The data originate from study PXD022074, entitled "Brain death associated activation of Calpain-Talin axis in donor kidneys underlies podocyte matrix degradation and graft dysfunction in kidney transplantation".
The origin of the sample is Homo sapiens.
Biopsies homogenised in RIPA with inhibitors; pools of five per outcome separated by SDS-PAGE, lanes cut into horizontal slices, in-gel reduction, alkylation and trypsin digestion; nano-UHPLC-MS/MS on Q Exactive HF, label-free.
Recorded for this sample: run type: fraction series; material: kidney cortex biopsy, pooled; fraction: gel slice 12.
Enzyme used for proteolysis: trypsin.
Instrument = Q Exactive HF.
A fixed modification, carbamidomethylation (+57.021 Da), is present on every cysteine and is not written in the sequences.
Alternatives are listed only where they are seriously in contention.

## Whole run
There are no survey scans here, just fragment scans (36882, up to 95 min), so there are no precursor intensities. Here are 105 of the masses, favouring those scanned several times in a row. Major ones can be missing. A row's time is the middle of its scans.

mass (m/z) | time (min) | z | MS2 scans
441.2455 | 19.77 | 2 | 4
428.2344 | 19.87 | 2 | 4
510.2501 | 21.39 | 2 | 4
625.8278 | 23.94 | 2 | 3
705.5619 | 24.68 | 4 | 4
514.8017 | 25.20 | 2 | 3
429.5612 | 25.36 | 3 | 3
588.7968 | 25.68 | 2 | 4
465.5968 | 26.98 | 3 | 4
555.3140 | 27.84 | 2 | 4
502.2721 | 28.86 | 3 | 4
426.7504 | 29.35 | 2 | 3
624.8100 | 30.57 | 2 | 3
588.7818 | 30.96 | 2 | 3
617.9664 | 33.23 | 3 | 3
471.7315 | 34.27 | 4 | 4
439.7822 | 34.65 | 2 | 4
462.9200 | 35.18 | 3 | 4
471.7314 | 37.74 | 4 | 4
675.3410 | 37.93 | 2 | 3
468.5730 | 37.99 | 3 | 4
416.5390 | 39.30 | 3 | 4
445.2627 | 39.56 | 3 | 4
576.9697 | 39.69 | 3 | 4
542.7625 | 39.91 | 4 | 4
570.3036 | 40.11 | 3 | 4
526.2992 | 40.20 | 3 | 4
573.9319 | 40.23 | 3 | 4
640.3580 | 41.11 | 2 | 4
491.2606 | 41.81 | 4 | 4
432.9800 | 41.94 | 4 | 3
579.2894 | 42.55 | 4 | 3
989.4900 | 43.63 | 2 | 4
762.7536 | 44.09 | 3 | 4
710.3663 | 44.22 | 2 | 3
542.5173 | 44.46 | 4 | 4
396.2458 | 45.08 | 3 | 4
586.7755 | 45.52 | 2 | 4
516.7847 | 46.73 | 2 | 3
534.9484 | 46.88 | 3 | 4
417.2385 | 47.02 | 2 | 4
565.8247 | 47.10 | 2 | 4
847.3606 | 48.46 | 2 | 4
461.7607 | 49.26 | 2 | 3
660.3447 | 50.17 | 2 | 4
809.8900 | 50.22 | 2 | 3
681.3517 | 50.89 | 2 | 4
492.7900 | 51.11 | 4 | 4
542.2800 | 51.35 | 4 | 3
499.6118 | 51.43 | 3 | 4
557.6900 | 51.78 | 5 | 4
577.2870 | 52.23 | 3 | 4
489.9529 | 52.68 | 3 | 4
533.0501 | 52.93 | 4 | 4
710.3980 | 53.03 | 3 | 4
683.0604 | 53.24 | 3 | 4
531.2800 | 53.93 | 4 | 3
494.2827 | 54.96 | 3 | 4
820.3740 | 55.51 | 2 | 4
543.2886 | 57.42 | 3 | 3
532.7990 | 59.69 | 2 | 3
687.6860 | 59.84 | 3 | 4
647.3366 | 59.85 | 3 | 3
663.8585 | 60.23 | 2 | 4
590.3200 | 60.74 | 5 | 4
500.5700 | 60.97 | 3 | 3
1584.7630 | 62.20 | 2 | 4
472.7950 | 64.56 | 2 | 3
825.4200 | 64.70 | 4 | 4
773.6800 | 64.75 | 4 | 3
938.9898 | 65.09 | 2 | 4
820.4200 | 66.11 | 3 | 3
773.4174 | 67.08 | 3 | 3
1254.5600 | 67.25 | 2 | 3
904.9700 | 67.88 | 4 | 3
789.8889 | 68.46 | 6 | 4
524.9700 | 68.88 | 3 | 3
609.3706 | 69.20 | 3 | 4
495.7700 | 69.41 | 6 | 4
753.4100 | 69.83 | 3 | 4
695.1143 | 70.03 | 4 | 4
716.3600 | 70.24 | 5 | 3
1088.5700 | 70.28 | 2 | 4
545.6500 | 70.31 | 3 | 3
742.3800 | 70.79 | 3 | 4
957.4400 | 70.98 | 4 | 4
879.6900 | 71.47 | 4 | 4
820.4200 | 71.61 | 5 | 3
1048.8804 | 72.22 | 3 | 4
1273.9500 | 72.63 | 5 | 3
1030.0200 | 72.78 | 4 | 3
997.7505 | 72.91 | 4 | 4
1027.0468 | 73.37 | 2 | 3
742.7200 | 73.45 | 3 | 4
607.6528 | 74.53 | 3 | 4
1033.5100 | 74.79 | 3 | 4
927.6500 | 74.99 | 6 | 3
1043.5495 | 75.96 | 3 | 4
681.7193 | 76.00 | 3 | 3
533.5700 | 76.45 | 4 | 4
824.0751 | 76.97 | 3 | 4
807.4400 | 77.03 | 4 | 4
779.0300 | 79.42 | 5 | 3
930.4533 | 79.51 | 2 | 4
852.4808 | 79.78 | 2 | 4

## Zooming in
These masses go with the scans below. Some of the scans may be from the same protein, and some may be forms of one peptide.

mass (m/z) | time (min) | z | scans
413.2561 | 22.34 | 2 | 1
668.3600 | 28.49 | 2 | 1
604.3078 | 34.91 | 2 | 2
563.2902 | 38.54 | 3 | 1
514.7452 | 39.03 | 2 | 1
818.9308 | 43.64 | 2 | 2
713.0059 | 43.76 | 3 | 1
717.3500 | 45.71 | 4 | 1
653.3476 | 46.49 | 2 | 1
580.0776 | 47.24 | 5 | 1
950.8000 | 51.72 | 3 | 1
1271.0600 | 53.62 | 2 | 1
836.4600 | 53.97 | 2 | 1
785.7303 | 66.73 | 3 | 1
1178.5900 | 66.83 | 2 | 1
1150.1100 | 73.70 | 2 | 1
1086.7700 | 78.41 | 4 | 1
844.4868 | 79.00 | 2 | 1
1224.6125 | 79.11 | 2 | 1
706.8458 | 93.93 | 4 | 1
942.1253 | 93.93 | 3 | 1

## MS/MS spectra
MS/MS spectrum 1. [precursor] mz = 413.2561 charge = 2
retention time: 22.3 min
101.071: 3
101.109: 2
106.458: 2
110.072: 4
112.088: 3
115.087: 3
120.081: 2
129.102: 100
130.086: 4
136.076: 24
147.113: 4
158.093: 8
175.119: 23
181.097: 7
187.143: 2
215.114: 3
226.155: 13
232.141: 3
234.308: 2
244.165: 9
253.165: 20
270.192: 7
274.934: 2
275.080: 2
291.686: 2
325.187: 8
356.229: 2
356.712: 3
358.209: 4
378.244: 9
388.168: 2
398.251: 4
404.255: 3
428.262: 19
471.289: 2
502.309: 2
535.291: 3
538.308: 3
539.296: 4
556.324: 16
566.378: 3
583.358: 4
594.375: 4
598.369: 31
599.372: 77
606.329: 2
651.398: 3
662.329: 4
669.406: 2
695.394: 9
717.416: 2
Sequence: LRNPLGR
Confidence: 65%
Alternative assignments: something unlisted, probability 35%
Fragment annotation: 175.119 y_1; 253.165 b_2-NH3; 556.324 y_5; 695.394 y_6-NH3; 158.093 y_1-NH3; 325.187 NPL internal; 270.192 b_2; 594.375 b_5; 539.296 y_5-NH3; 566.378 a_5; 215.114 y_2-NH3; 356.712 y_6(2+); 112.088 immonium R-NH3; 651.398 b_6; 232.141 y_2; 404.255 precursor-H2O(2+)

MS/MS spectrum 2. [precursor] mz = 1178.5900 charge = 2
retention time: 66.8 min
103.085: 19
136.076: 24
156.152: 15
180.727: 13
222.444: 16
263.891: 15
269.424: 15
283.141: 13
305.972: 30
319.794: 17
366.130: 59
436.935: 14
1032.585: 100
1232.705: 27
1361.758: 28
Sequence: SDYISDEALESLPGFKEIVSR picked at isotope +1
Confidence: 60%
Alternative assignments: something unlisted, probability 40%
Fragment annotation: 1032.585 y_9; 366.130 b_3; 1361.758 y_12; 1232.705 y_11; 136.076 immonium Y

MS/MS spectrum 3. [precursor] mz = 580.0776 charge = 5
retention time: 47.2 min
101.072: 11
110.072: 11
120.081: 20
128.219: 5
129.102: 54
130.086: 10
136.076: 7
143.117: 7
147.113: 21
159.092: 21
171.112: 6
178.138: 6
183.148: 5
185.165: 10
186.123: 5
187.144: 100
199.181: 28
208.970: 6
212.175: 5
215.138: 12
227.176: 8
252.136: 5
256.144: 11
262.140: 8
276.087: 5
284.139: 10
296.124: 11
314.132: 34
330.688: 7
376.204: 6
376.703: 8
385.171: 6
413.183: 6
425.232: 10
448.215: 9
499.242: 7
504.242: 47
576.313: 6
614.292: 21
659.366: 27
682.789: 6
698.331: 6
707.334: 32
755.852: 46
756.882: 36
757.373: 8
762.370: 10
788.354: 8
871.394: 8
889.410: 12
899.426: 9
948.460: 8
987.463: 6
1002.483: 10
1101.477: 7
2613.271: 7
Sequence: TIDNMGKEIPTDAPWEAQHADKWDK
Confidence: 99%
Alternative assignments: -
Fragment annotation: 187.144 a_2; 129.102 y_1-H2O; 504.242 y_12(3+); 755.852 y_12(2+); 314.132 PTD internal; 707.334 y_11(2+); 614.292 y_10(2+); 147.113 y_1; 159.092 immonium W; 889.410 b_8; 215.138 b_2; 101.072 immonium Q; 296.124 PTD-H2O internal; 110.072 immonium H; 256.144 PW-CO internal; 762.370 y_6; 130.086 y_1-NH3; 284.139 PW internal; 1002.483 b_9; 448.215 y_3; 899.426 y_7; 262.140 y_2; 871.394 b_8-H2O; 576.313 y_4; 413.183 PWE internal; 698.331 y_11-H2O(2+); 385.171 PTDA internal; 186.123 GK internal

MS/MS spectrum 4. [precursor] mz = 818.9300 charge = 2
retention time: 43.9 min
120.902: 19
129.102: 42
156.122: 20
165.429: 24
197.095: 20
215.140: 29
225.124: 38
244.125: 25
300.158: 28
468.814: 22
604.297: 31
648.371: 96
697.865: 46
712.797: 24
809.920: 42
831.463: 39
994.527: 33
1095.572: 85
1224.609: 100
Sequence: ELGIETYKVNVSER
Confidence: 99%
Alternative assignments: -
Fragment annotation: 1224.609 y_10; 1095.572 y_9; 697.865 y_12(2+); 809.920 precursor-H2O(2+); 831.463 y_7; 225.124 b_2-H2O; 994.527 y_8; 604.297 y_5; 215.140 a_2; 300.158 b_3

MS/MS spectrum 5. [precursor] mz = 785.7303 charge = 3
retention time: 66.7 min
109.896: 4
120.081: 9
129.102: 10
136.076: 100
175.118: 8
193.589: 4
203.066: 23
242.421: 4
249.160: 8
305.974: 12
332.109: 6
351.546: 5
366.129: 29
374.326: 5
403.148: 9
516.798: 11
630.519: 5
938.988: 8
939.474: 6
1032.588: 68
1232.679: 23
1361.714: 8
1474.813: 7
Sequence: SDYISDEALESLPGFKEIVSR
Confidence: 90%
Alternative assignments: -
Fragment annotation: 136.076 immonium Y; 1032.588 y_9; 366.129 b_3; 203.066 b_2; 1232.679 y_11; 516.798 y_9(2+); 403.148 SDEA internal; 120.081 immonium F; 175.118 y_1; 938.988 y_17(2+); 1474.813 y_13; 332.109 SDE internal

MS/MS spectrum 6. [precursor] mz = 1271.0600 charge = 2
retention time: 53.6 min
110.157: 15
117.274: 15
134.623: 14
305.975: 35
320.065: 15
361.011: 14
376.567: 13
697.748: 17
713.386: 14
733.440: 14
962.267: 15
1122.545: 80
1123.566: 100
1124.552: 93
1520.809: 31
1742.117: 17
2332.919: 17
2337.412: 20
Sequence: not identified

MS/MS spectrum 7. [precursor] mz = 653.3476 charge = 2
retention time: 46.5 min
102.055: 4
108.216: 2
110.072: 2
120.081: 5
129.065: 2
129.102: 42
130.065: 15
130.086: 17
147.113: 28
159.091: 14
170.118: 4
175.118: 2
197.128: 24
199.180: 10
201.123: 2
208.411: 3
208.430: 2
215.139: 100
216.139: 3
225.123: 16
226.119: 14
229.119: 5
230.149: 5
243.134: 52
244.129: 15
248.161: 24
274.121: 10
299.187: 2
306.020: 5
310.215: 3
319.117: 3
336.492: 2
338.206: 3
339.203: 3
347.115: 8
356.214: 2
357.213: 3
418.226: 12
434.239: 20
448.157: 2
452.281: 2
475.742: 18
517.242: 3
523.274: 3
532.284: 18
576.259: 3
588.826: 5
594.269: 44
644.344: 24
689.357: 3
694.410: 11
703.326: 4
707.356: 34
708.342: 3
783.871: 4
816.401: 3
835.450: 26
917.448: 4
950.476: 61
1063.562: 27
Sequence: ELIDKICWTK
Confidence: 99%
Alternative assignments: -
Fragment annotation: 215.139 a_2; 950.476 y_7; 243.134 b_2; 594.269 y_4; 129.102 y_1-H2O; 707.356 y_5; 147.113 y_1; 1063.562 y_8; 835.450 y_6; 644.344 precursor-H2O(2+); 248.161 y_2; 434.239 y_3; 532.284 y_8(2+); 475.742 y_7(2+); 130.086 y_1-NH3; 225.123 b_2-H2O; 244.129 DK internal; 159.091 immonium W; 418.226 y_6(2+); 694.410 b_6-H2O; 274.121 IC internal; 347.115 CW internal; 230.149 y_2-H2O; 588.826 y_9(2+); 229.119 ID internal; 102.055 a_1; 357.213 IDK internal; 517.242 DKIC internal; 576.259 y_4-H2O; 338.206 b_3-H2O; 523.274 y_8-H2O(2+); 201.123 ID-CO internal; 356.214 b_3

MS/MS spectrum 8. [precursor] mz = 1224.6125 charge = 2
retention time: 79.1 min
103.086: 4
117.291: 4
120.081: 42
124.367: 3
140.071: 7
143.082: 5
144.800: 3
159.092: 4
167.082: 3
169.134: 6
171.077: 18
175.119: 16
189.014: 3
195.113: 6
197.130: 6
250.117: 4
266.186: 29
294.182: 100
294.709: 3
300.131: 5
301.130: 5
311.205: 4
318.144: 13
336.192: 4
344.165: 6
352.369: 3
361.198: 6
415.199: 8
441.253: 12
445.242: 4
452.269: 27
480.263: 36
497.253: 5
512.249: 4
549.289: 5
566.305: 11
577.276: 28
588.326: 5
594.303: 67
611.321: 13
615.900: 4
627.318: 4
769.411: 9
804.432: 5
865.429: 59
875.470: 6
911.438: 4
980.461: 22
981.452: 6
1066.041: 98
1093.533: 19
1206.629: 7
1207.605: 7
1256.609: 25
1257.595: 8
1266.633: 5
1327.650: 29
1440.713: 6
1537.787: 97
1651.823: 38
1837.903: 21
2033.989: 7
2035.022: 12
Sequence: [Acetyl]-GAFPPVWNPIAYLDYNNLWR
Confidence: 80%
Alternative assignments: something unlisted, probability 20%
Fragment annotation: 294.182 PPV internal; 1066.041 y_17(2+); 1537.787 y_12; 594.303 PPVWN internal; 865.429 y_6; 120.081 immonium F; 1651.823 y_13; 480.263 PPVW internal; 1327.650 y_10; 1256.609 y_9; 980.461 y_7; 1837.903 y_14; 1093.533 y_8; 171.077 b_2; 175.119 y_1; 318.144 b_3; 611.321 b_6; 441.253 FPPV internal; 415.199 b_4; 361.198 y_2; 1440.713 y_11; 195.113 PP internal; 169.134 PV-CO internal; 197.130 PV internal; 344.165 y_2-NH3; 143.082 a_2; 300.131 b_3-H2O; 301.130 WN internal; 497.253 PVWN internal; 588.326 y_4; 159.092 immonium W; 445.242 PIAY internal; 911.438 b_8; 512.249 b_5

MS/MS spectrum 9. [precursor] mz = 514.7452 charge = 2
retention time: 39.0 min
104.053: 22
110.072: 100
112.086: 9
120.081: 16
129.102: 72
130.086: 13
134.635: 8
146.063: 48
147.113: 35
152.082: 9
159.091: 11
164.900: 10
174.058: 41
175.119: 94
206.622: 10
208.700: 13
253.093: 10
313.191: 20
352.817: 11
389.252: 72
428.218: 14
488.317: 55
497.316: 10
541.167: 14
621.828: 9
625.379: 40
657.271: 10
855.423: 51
Sequence: [Acetyl]-MDDHVTIR
Confidence: 99%
Alternative assignments: -
Fragment annotation: 110.072 immonium H; 175.119 y_1; 389.252 y_3; 488.317 y_4; 855.423 y_7; 146.063 a_1; 174.058 b_1; 625.379 y_5; 104.053 immonium M; 313.191 y_5(2+); 428.218 y_7(2+); 541.167 b_4; 253.093 DH internal; 112.086 immonium R-NH3

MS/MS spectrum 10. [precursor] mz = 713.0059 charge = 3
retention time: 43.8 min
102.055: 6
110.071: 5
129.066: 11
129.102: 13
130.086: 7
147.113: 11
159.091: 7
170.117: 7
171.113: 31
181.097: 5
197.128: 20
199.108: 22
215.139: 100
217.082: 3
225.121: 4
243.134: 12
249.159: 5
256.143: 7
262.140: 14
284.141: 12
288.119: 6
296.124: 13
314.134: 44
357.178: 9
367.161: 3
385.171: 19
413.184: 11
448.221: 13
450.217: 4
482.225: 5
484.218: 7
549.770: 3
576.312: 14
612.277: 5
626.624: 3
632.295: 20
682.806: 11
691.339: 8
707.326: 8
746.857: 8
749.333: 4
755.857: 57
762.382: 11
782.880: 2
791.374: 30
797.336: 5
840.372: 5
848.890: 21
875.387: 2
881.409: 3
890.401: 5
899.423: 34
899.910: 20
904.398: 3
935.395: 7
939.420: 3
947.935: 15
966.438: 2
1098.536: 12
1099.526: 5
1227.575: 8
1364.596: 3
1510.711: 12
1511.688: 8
Against scan 3, the neutral mass is about 759.36 Da lighter. Recurring here: scan 3's y_1, y_2, y_3, y_4, y_6, y_7, y_11(2+) and y_12(2+). Moved by the same mass: that scan's b_9 to 243.134 (b_2 here).
Sequence: EIPTDAPWEAQHADKWDK
Confidence: 99%
Alternative assignments: -
Fragment annotation: 215.139 a_2; 755.857 y_12(2+); 314.134 PTD internal; 899.423 y_7; 171.113 PT-CO internal; 791.374 y_13(2+); 199.108 PT internal; 848.890 y_14(2+); 632.295 y_16(3+); 385.171 PTDA internal; 947.935 y_16(2+); 576.312 y_4; 262.140 y_2; 448.221 y_3; 129.102 y_1-H2O; 296.124 PTD-H2O internal; 243.134 b_2; 284.141 PW internal; 1098.536 y_9; 1510.711 y_12; 147.113 y_1; 413.184 PWE internal; 762.382 y_6; 746.857 y_12-H2O(2+); 1227.575 y_10; 707.326 y_11(2+); 691.339 y_5; 484.218 APWE internal; 130.086 y_1-NH3; 159.091 immonium W; 256.143 PW-CO internal; 102.055 a_1; 288.119 TDA internal; 890.401 y_15-H2O(2+); 840.372 y_14-NH3(2+); 482.225 PTDAP internal; 110.071 immonium H; 612.277 PWEAQ internal; 181.097 PT-H2O internal; 749.333 PWEAQH internal; 225.121 b_2-H2O; 450.217 y_7(2+); 549.770 y_9(2+); 939.420 y_16-NH3(2+); 217.082 TD internal

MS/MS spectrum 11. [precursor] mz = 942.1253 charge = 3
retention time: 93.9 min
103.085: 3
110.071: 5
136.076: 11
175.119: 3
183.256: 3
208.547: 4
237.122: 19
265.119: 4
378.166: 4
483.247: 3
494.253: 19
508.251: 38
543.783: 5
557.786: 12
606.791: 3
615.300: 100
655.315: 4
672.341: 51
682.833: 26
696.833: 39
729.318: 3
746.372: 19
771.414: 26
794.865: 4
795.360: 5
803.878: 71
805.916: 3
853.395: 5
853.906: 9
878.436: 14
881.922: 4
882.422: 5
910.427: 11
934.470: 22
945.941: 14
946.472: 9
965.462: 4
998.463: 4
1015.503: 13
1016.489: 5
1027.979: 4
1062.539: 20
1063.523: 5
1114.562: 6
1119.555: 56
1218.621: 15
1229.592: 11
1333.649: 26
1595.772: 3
Sequence: TYTIRNEHVDYVDVGGAYVGPTQNR
Confidence: 99%
Alternative assignments: -
Fragment annotation: 615.300 b_10(2+); 803.878 b_13(2+); 1119.555 y_11; 672.341 y_6; 696.833 b_11(2+); 508.251 b_8(2+); 771.414 y_7; 1333.649 y_13; 934.470 y_8; 1062.539 y_10; 494.253 y_9-H2O(2+); 746.372 b_12(2+); 237.122 a_2; 1218.621 y_12; 878.436 b_7; 945.941 b_17(2+); 1015.503 b_8; 557.786 b_9(2+); 136.076 immonium Y; 910.427 b_16(2+); 1229.592 b_10; 1114.562 b_9; 882.422 b_15(2+) 13C; 795.360 b_13-NH3(2+); 110.071 immonium H; 794.865 b_13-H2O(2+); 881.922 b_15(2+); 998.463 b_8-NH3; 265.119 b_2; 965.462 y_18-NH3(2+); 655.315 y_6-NH3; 378.166 VDY internal; 1595.772 y_15; 606.791 b_10-NH3(2+); 175.119 y_1

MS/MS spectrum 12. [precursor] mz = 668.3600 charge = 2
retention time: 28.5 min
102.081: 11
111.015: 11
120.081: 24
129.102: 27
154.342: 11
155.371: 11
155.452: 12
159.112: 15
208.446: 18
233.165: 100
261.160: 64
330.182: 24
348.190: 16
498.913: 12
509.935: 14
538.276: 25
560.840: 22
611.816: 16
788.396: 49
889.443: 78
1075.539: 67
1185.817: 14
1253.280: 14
Sequence: IFSVTNGGQERK
Confidence: 90%
Alternative assignments: -
Fragment annotation: 233.165 a_2; 889.443 y_8; 1075.539 y_10; 261.160 b_2; 788.396 y_7; 129.102 y_1-H2O; 538.276 y_10(2+); 330.182 b_3-H2O; 120.081 immonium F; 611.816 y_11(2+); 348.190 b_3

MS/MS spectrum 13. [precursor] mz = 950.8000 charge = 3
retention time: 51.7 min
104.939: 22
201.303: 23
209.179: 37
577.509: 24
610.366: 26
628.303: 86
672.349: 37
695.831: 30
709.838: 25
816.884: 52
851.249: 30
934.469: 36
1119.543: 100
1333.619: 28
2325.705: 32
Sequence: [Delta:H(2)C(2)]-TYTIRNEHVDYVDVGGAYVGPTQNR
Confidence: 25%
Alternative assignments: something unlisted, probability 75%
Fragment annotation: 1119.543 y_11; 628.303 b_10(2+); 816.884 b_13(2+); 672.349 y_6; 934.469 y_8; 709.838 b_11(2+)

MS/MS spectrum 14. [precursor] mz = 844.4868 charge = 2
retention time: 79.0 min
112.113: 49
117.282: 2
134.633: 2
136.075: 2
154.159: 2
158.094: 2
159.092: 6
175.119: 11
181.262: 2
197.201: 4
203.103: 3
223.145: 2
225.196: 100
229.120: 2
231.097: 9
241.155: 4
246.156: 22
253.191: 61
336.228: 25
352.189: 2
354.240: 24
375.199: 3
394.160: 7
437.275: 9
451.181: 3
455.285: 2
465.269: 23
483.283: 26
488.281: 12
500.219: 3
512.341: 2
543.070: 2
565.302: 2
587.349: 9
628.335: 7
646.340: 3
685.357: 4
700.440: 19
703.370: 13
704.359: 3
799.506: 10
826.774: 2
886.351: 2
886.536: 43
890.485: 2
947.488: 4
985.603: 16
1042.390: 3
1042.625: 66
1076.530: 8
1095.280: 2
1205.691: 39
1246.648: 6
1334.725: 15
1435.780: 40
Sequence: [Delta:H(2)C(2)]-LLTEYGVSVLVLEAR
Confidence: 75%
Alternative assignments: something unlisted, probability 25%
Fragment annotation: 225.196 a_2; 1042.625 y_10; 253.191 b_2; 112.113 a_1; 886.536 y_8; 1435.780 y_13; 1205.691 y_11; 483.283 b_4; 336.228 b_3-H2O; 354.240 b_3; 465.269 b_4-H2O; 246.156 y_2; 700.440 y_6; 985.603 y_9; 1334.725 y_12; 703.370 b_6; 488.281 y_4; 175.119 y_1; 799.506 y_7; 231.097 TE internal; 587.349 y_5; 628.335 b_5-H2O; 394.160 TEY internal; 685.357 b_6-H2O; 375.199 y_3; 646.340 b_5; 203.103 TE-CO internal; 451.181 TEYG internal; 158.094 y_1-NH3; 455.285 a_4; 136.075 immonium Y

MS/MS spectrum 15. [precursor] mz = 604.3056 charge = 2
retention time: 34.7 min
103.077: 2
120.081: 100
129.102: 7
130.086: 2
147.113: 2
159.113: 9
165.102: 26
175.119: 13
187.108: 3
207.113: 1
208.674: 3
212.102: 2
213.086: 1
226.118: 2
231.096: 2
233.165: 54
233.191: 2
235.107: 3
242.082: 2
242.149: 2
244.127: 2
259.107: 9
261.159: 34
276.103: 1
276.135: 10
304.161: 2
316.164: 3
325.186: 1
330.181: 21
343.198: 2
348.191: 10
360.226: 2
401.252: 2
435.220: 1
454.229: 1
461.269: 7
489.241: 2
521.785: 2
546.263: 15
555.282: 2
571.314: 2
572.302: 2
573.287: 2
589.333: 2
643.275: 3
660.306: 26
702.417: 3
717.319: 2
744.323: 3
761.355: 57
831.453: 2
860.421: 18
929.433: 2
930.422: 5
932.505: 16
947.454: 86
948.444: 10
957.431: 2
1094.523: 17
Sequence: IFSVTNGGQER
Confidence: 99%
Alternative assignments: -
Fragment annotation: 120.081 immonium F; 947.454 y_9; 761.355 y_7; 233.165 a_2; 261.159 b_2; 660.306 y_6; 330.181 b_3-H2O; 860.421 y_8; 1094.523 y_10; 546.263 y_5; 175.119 y_1; 348.191 b_3; 159.113 SV-CO internal; 930.422 y_9-NH3; 744.323 y_7-NH3; 235.107 FS internal; 643.275 y_6-NH3; 187.108 SV internal; 489.241 y_4; 304.161 y_2; 207.113 FS-CO internal
Further peaks fit a co-eluting peptide: FQTEIQTVNK [z=2] - 147.113 y_1; 276.135 b_2; 360.226 y_3; 461.269 y_4; 589.333 y_5; 702.417 y_6; 831.453 y_7; 932.505 y_8

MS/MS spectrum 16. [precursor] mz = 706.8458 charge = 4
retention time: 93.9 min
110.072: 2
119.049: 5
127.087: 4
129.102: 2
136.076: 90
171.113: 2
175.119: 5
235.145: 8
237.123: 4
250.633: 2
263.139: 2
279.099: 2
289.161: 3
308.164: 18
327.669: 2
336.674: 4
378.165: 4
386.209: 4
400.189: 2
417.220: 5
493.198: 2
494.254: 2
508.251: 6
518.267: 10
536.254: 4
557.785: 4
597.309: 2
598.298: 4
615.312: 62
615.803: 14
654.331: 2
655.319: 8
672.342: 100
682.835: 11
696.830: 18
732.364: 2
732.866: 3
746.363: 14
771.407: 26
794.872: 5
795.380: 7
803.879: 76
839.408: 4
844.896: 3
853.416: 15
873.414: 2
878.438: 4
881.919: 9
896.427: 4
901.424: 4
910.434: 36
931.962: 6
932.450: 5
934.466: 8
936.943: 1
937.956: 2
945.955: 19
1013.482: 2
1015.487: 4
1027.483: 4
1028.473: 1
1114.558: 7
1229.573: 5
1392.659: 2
The same neutral mass as scan 11, at another charge and at about the same time. The peaks in common include scan 11's b_13(2+), b_15(2+), b_16(2+), b_17(2+), y_1, y_6, y_7 and y_8.
Sequence: TYTIRNEHVDYVDVGGAYVGPTQNR
Confidence: 99%
Alternative assignments: -
Fragment annotation: 672.342 y_6; 136.076 immonium Y; 803.879 b_13(2+); 615.312 y_5; 910.434 b_16(2+); 771.407 y_7; 945.955 b_17(2+); 696.830 b_11(2+); 308.164 y_5(2+); 853.416 b_14(2+); 746.363 b_12(2+); 518.267 y_4; 881.919 b_15(2+); 235.145 YV-CO internal; 655.319 y_6-NH3; 934.466 y_8; 795.380 b_13-H2O(2+) 13C; 1114.558 b_9; 508.251 b_8(2+); 175.119 y_1; 794.872 b_13-H2O(2+); 417.220 y_3; 336.674 y_6(2+); 237.123 a_2; 896.427 y_17-H2O(2+); 386.209 y_7(2+); 901.424 b_16-H2O(2+); 598.298 y_5-NH3; 1015.487 b_8; 1027.483 b_18(2+); 878.438 b_7; 536.254 b_13(3+); 557.785 b_9(2+); 378.165 VDY internal; 289.161 y_2; 844.896 b_14-NH3(2+); 327.669 y_6-H2O(2+); 494.254 y_9-H2O(2+); 400.189 y_3-NH3; 654.331 y_6-H2O; 732.364 b_6-NH3; 110.072 immonium H; 263.139 YV internal; 250.633 y_4-H2O(2+); 873.414 b_15-NH3(2+); 279.099 DY internal; 597.309 y_5-H2O; 1392.659 b_11; 936.943 b_17-H2O(2+)

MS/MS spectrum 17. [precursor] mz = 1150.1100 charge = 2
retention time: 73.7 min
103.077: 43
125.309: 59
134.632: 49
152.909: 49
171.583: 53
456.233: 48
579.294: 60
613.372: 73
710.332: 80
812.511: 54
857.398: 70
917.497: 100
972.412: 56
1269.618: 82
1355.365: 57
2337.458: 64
Sequence: not identified

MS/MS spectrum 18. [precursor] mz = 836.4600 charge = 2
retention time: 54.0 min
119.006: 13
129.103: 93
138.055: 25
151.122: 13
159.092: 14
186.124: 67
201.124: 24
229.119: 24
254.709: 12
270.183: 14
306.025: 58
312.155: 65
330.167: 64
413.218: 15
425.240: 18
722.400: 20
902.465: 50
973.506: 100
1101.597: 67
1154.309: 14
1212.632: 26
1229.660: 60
Sequence: DLTIQKADEVVWVR
Confidence: 99%
Alternative assignments: -
Fragment annotation: 973.506 y_8; 1101.597 y_9; 312.155 b_3-H2O; 330.167 b_3; 1229.660 y_10; 902.465 y_7; 1212.632 b_11; 229.119 b_2; 201.124 a_2; 722.400 y_12(2+); 425.240 b_4-H2O; 159.092 immonium W

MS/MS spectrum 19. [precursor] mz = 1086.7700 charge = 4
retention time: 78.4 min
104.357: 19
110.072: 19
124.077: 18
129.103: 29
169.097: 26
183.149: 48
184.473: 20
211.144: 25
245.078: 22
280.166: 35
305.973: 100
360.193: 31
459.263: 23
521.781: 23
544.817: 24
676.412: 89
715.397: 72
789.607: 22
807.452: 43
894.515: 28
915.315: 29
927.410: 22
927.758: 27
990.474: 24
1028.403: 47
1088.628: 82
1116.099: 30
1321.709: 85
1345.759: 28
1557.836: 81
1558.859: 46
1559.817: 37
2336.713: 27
Sequence: KDYCGCMIIEDEDAPISITLDDTKPDGSLPAIMGFILAR picked at isotope +3
Confidence: 60%
Alternative assignments: something unlisted, probability 40%
Fragment annotation: 676.412 y_6; 1088.628 y_10; 1557.836 y_15; 1028.403 b_8; 807.452 y_7; 1116.099 y_21(2+); 915.315 b_7; 1345.759 y_13; 544.817 y_10(2+)

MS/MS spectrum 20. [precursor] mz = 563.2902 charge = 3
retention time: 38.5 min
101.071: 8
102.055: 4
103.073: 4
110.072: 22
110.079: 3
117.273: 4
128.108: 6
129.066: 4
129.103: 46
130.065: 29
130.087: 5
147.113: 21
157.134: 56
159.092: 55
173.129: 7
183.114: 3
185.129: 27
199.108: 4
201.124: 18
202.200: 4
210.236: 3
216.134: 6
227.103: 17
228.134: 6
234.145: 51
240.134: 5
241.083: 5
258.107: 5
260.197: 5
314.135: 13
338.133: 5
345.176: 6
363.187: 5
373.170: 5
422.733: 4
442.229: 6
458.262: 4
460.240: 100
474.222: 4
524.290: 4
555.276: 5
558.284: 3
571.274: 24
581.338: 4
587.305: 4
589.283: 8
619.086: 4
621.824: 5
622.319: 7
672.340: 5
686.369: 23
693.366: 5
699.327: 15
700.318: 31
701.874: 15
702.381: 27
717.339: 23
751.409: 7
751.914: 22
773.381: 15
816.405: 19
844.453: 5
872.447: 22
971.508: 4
Sequence: VTEKDIWVQEPESK
Confidence: 99%
Alternative assignments: -
Fragment annotation: 460.240 y_4; 159.092 immonium W; 234.145 y_2; 129.103 y_1-H2O; 700.318 y_6-NH3; 571.274 y_5-H2O; 717.339 y_6; 686.369 b_6; 872.447 b_7; 147.113 y_1; 816.405 y_7; 201.124 b_2; 227.103 EP internal; 699.327 y_6-H2O; 314.135 PES internal; 589.283 y_5; 101.071 immonium Q; 173.129 a_2; 228.134 VQ internal; 442.229 y_4-H2O; 345.176 y_3-H2O; 216.134 y_2-H2O; 373.170 EKD internal; 844.453 a_7; 130.087 y_1-NH3; 363.187 y_3; 555.276 b_5-H2O; 258.107 QE internal; 102.055 immonium E; 474.222 TEKD internal; 971.508 b_8; 458.262 b_4; 199.108 EP-CO internal; 558.284 y_9(2+); 183.114 b_2-H2O

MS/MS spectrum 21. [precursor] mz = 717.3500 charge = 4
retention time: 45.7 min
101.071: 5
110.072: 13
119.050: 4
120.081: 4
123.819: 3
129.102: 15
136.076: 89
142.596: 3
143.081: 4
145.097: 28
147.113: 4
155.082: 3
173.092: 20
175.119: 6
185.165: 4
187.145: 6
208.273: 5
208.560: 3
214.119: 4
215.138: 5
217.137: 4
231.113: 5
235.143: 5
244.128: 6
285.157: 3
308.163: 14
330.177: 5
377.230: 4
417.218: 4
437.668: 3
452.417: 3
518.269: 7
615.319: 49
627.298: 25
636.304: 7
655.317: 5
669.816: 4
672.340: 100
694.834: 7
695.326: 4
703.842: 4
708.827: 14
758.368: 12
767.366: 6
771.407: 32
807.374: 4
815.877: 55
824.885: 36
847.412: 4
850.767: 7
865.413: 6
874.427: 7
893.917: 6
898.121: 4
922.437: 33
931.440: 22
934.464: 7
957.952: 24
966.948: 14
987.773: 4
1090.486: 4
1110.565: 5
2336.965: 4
Against scan 16, the neutral mass is about 42.02 Da heavier. Recurring here: that scan's y_1, y_3, y_4, y_5, y_5(2+), y_6, y_7 and y_8. Shifted by that mass, divided by the ion's charge: that scan's b_12(2+) to 767.366, b_13(2+) to 824.885, b_14(2+) to 874.427, b_16(2+) to 931.440, b_17(2+) to 966.948.
Sequence: [Acetyl]-TYTIRNEHVDYVDVGGAYVGPTQNR
Confidence: 80%
Alternative assignments: something unlisted, probability 20%
Fragment annotation: 672.340 y_6; 136.076 immonium Y; 815.877 b_13-H2O(2+); 615.319 y_5; 824.885 b_13(2+); 922.437 b_16-H2O(2+); 771.407 y_7; 627.298 b_10-H2O(2+); 957.952 b_17-H2O(2+); 931.440 b_16(2+); 966.948 b_17(2+); 708.827 b_11-H2O(2+); 308.163 y_5(2+); 110.072 immonium H; 758.368 b_12-H2O(2+); 518.269 y_4; 636.304 b_10(2+); 934.464 y_8; 874.427 b_14(2+); 187.145 TI-CO internal; 865.413 b_14-H2O(2+); 175.119 y_1; 893.917 b_15-H2O(2+); 767.366 b_12(2+); 655.317 y_6-NH3; 215.138 TI internal; 330.177 b_5-H2O(2+); 101.071 immonium Q; 214.119 VGG internal; 417.218 y_3; 155.082 GP internal; 285.157 VGGA internal

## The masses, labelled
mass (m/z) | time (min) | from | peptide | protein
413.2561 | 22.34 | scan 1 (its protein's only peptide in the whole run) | LRNPLGR (uncertain) | CAPN6, if the peptide is right (rests on one peptide)
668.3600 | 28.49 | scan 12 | IFSVTNGGQERK | MAOA
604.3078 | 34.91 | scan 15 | IFSVTNGGQER | MAOA
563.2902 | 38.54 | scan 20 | VTEKDIWVQEPESK | MAOA
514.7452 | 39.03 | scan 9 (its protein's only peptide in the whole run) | [Acetyl]-MDDHVTIR | PDE1A (rests on one peptide)
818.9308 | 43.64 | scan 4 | ELGIETYKVNVSER | MAOA
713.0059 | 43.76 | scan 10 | EIPTDAPWEAQHADKWDK | MAOA
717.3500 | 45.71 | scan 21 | [Acetyl]-TYTIRNEHVDYVDVGGAYVGPTQNR (uncertain) | MAOA, if the peptide is right
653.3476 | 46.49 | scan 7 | ELIDKICWTK | MAOA
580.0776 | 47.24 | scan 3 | TIDNMGKEIPTDAPWEAQHADKWDK | MAOA
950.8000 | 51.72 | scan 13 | [Delta:H(2)C(2)]-TYTIRNEHVDYVDVGGAYVGPTQNR (only a guess) | MAOA, if the peptide is right
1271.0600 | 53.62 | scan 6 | unknown | -
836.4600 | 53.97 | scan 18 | DLTIQKADEVVWVR | DARS1
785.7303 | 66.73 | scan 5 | SDYISDEALESLPGFKEIVSR | ENPP6
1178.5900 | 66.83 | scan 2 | SDYISDEALESLPGFKEIVSR picked at isotope +1 (uncertain) | ENPP6, if the peptide is right
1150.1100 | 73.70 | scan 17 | unknown | -
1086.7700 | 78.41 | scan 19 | KDYCGCMIIEDEDAPISITLDDTKPDGSLPAIMGFILAR picked at isotope +3 (uncertain) | MAOA, if the peptide is right
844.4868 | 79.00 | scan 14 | [Delta:H(2)C(2)]-LLTEYGVSVLVLEAR (uncertain) | MAOA, if the peptide is right
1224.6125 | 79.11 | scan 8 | [Acetyl]-GAFPPVWNPIAYLDYNNLWR (uncertain) | MAOA, if the peptide is right
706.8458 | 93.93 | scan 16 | TYTIRNEHVDYVDVGGAYVGPTQNR | MAOA
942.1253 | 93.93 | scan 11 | TYTIRNEHVDYVDVGGAYVGPTQNR | MAOA

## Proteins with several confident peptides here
- Scans 3, 4, 7, 10, 11, 12, 15, 16 and 20: 8 peptides of Amine oxidase [flavin-containing] A (MAOA, P21397). These scans cover residues 52-76, 83-96, 130-154, 159-168, 207-218 and 466-479 of its 527 residues. Scans 8, 13, 14, 19 and 21 may belong here too.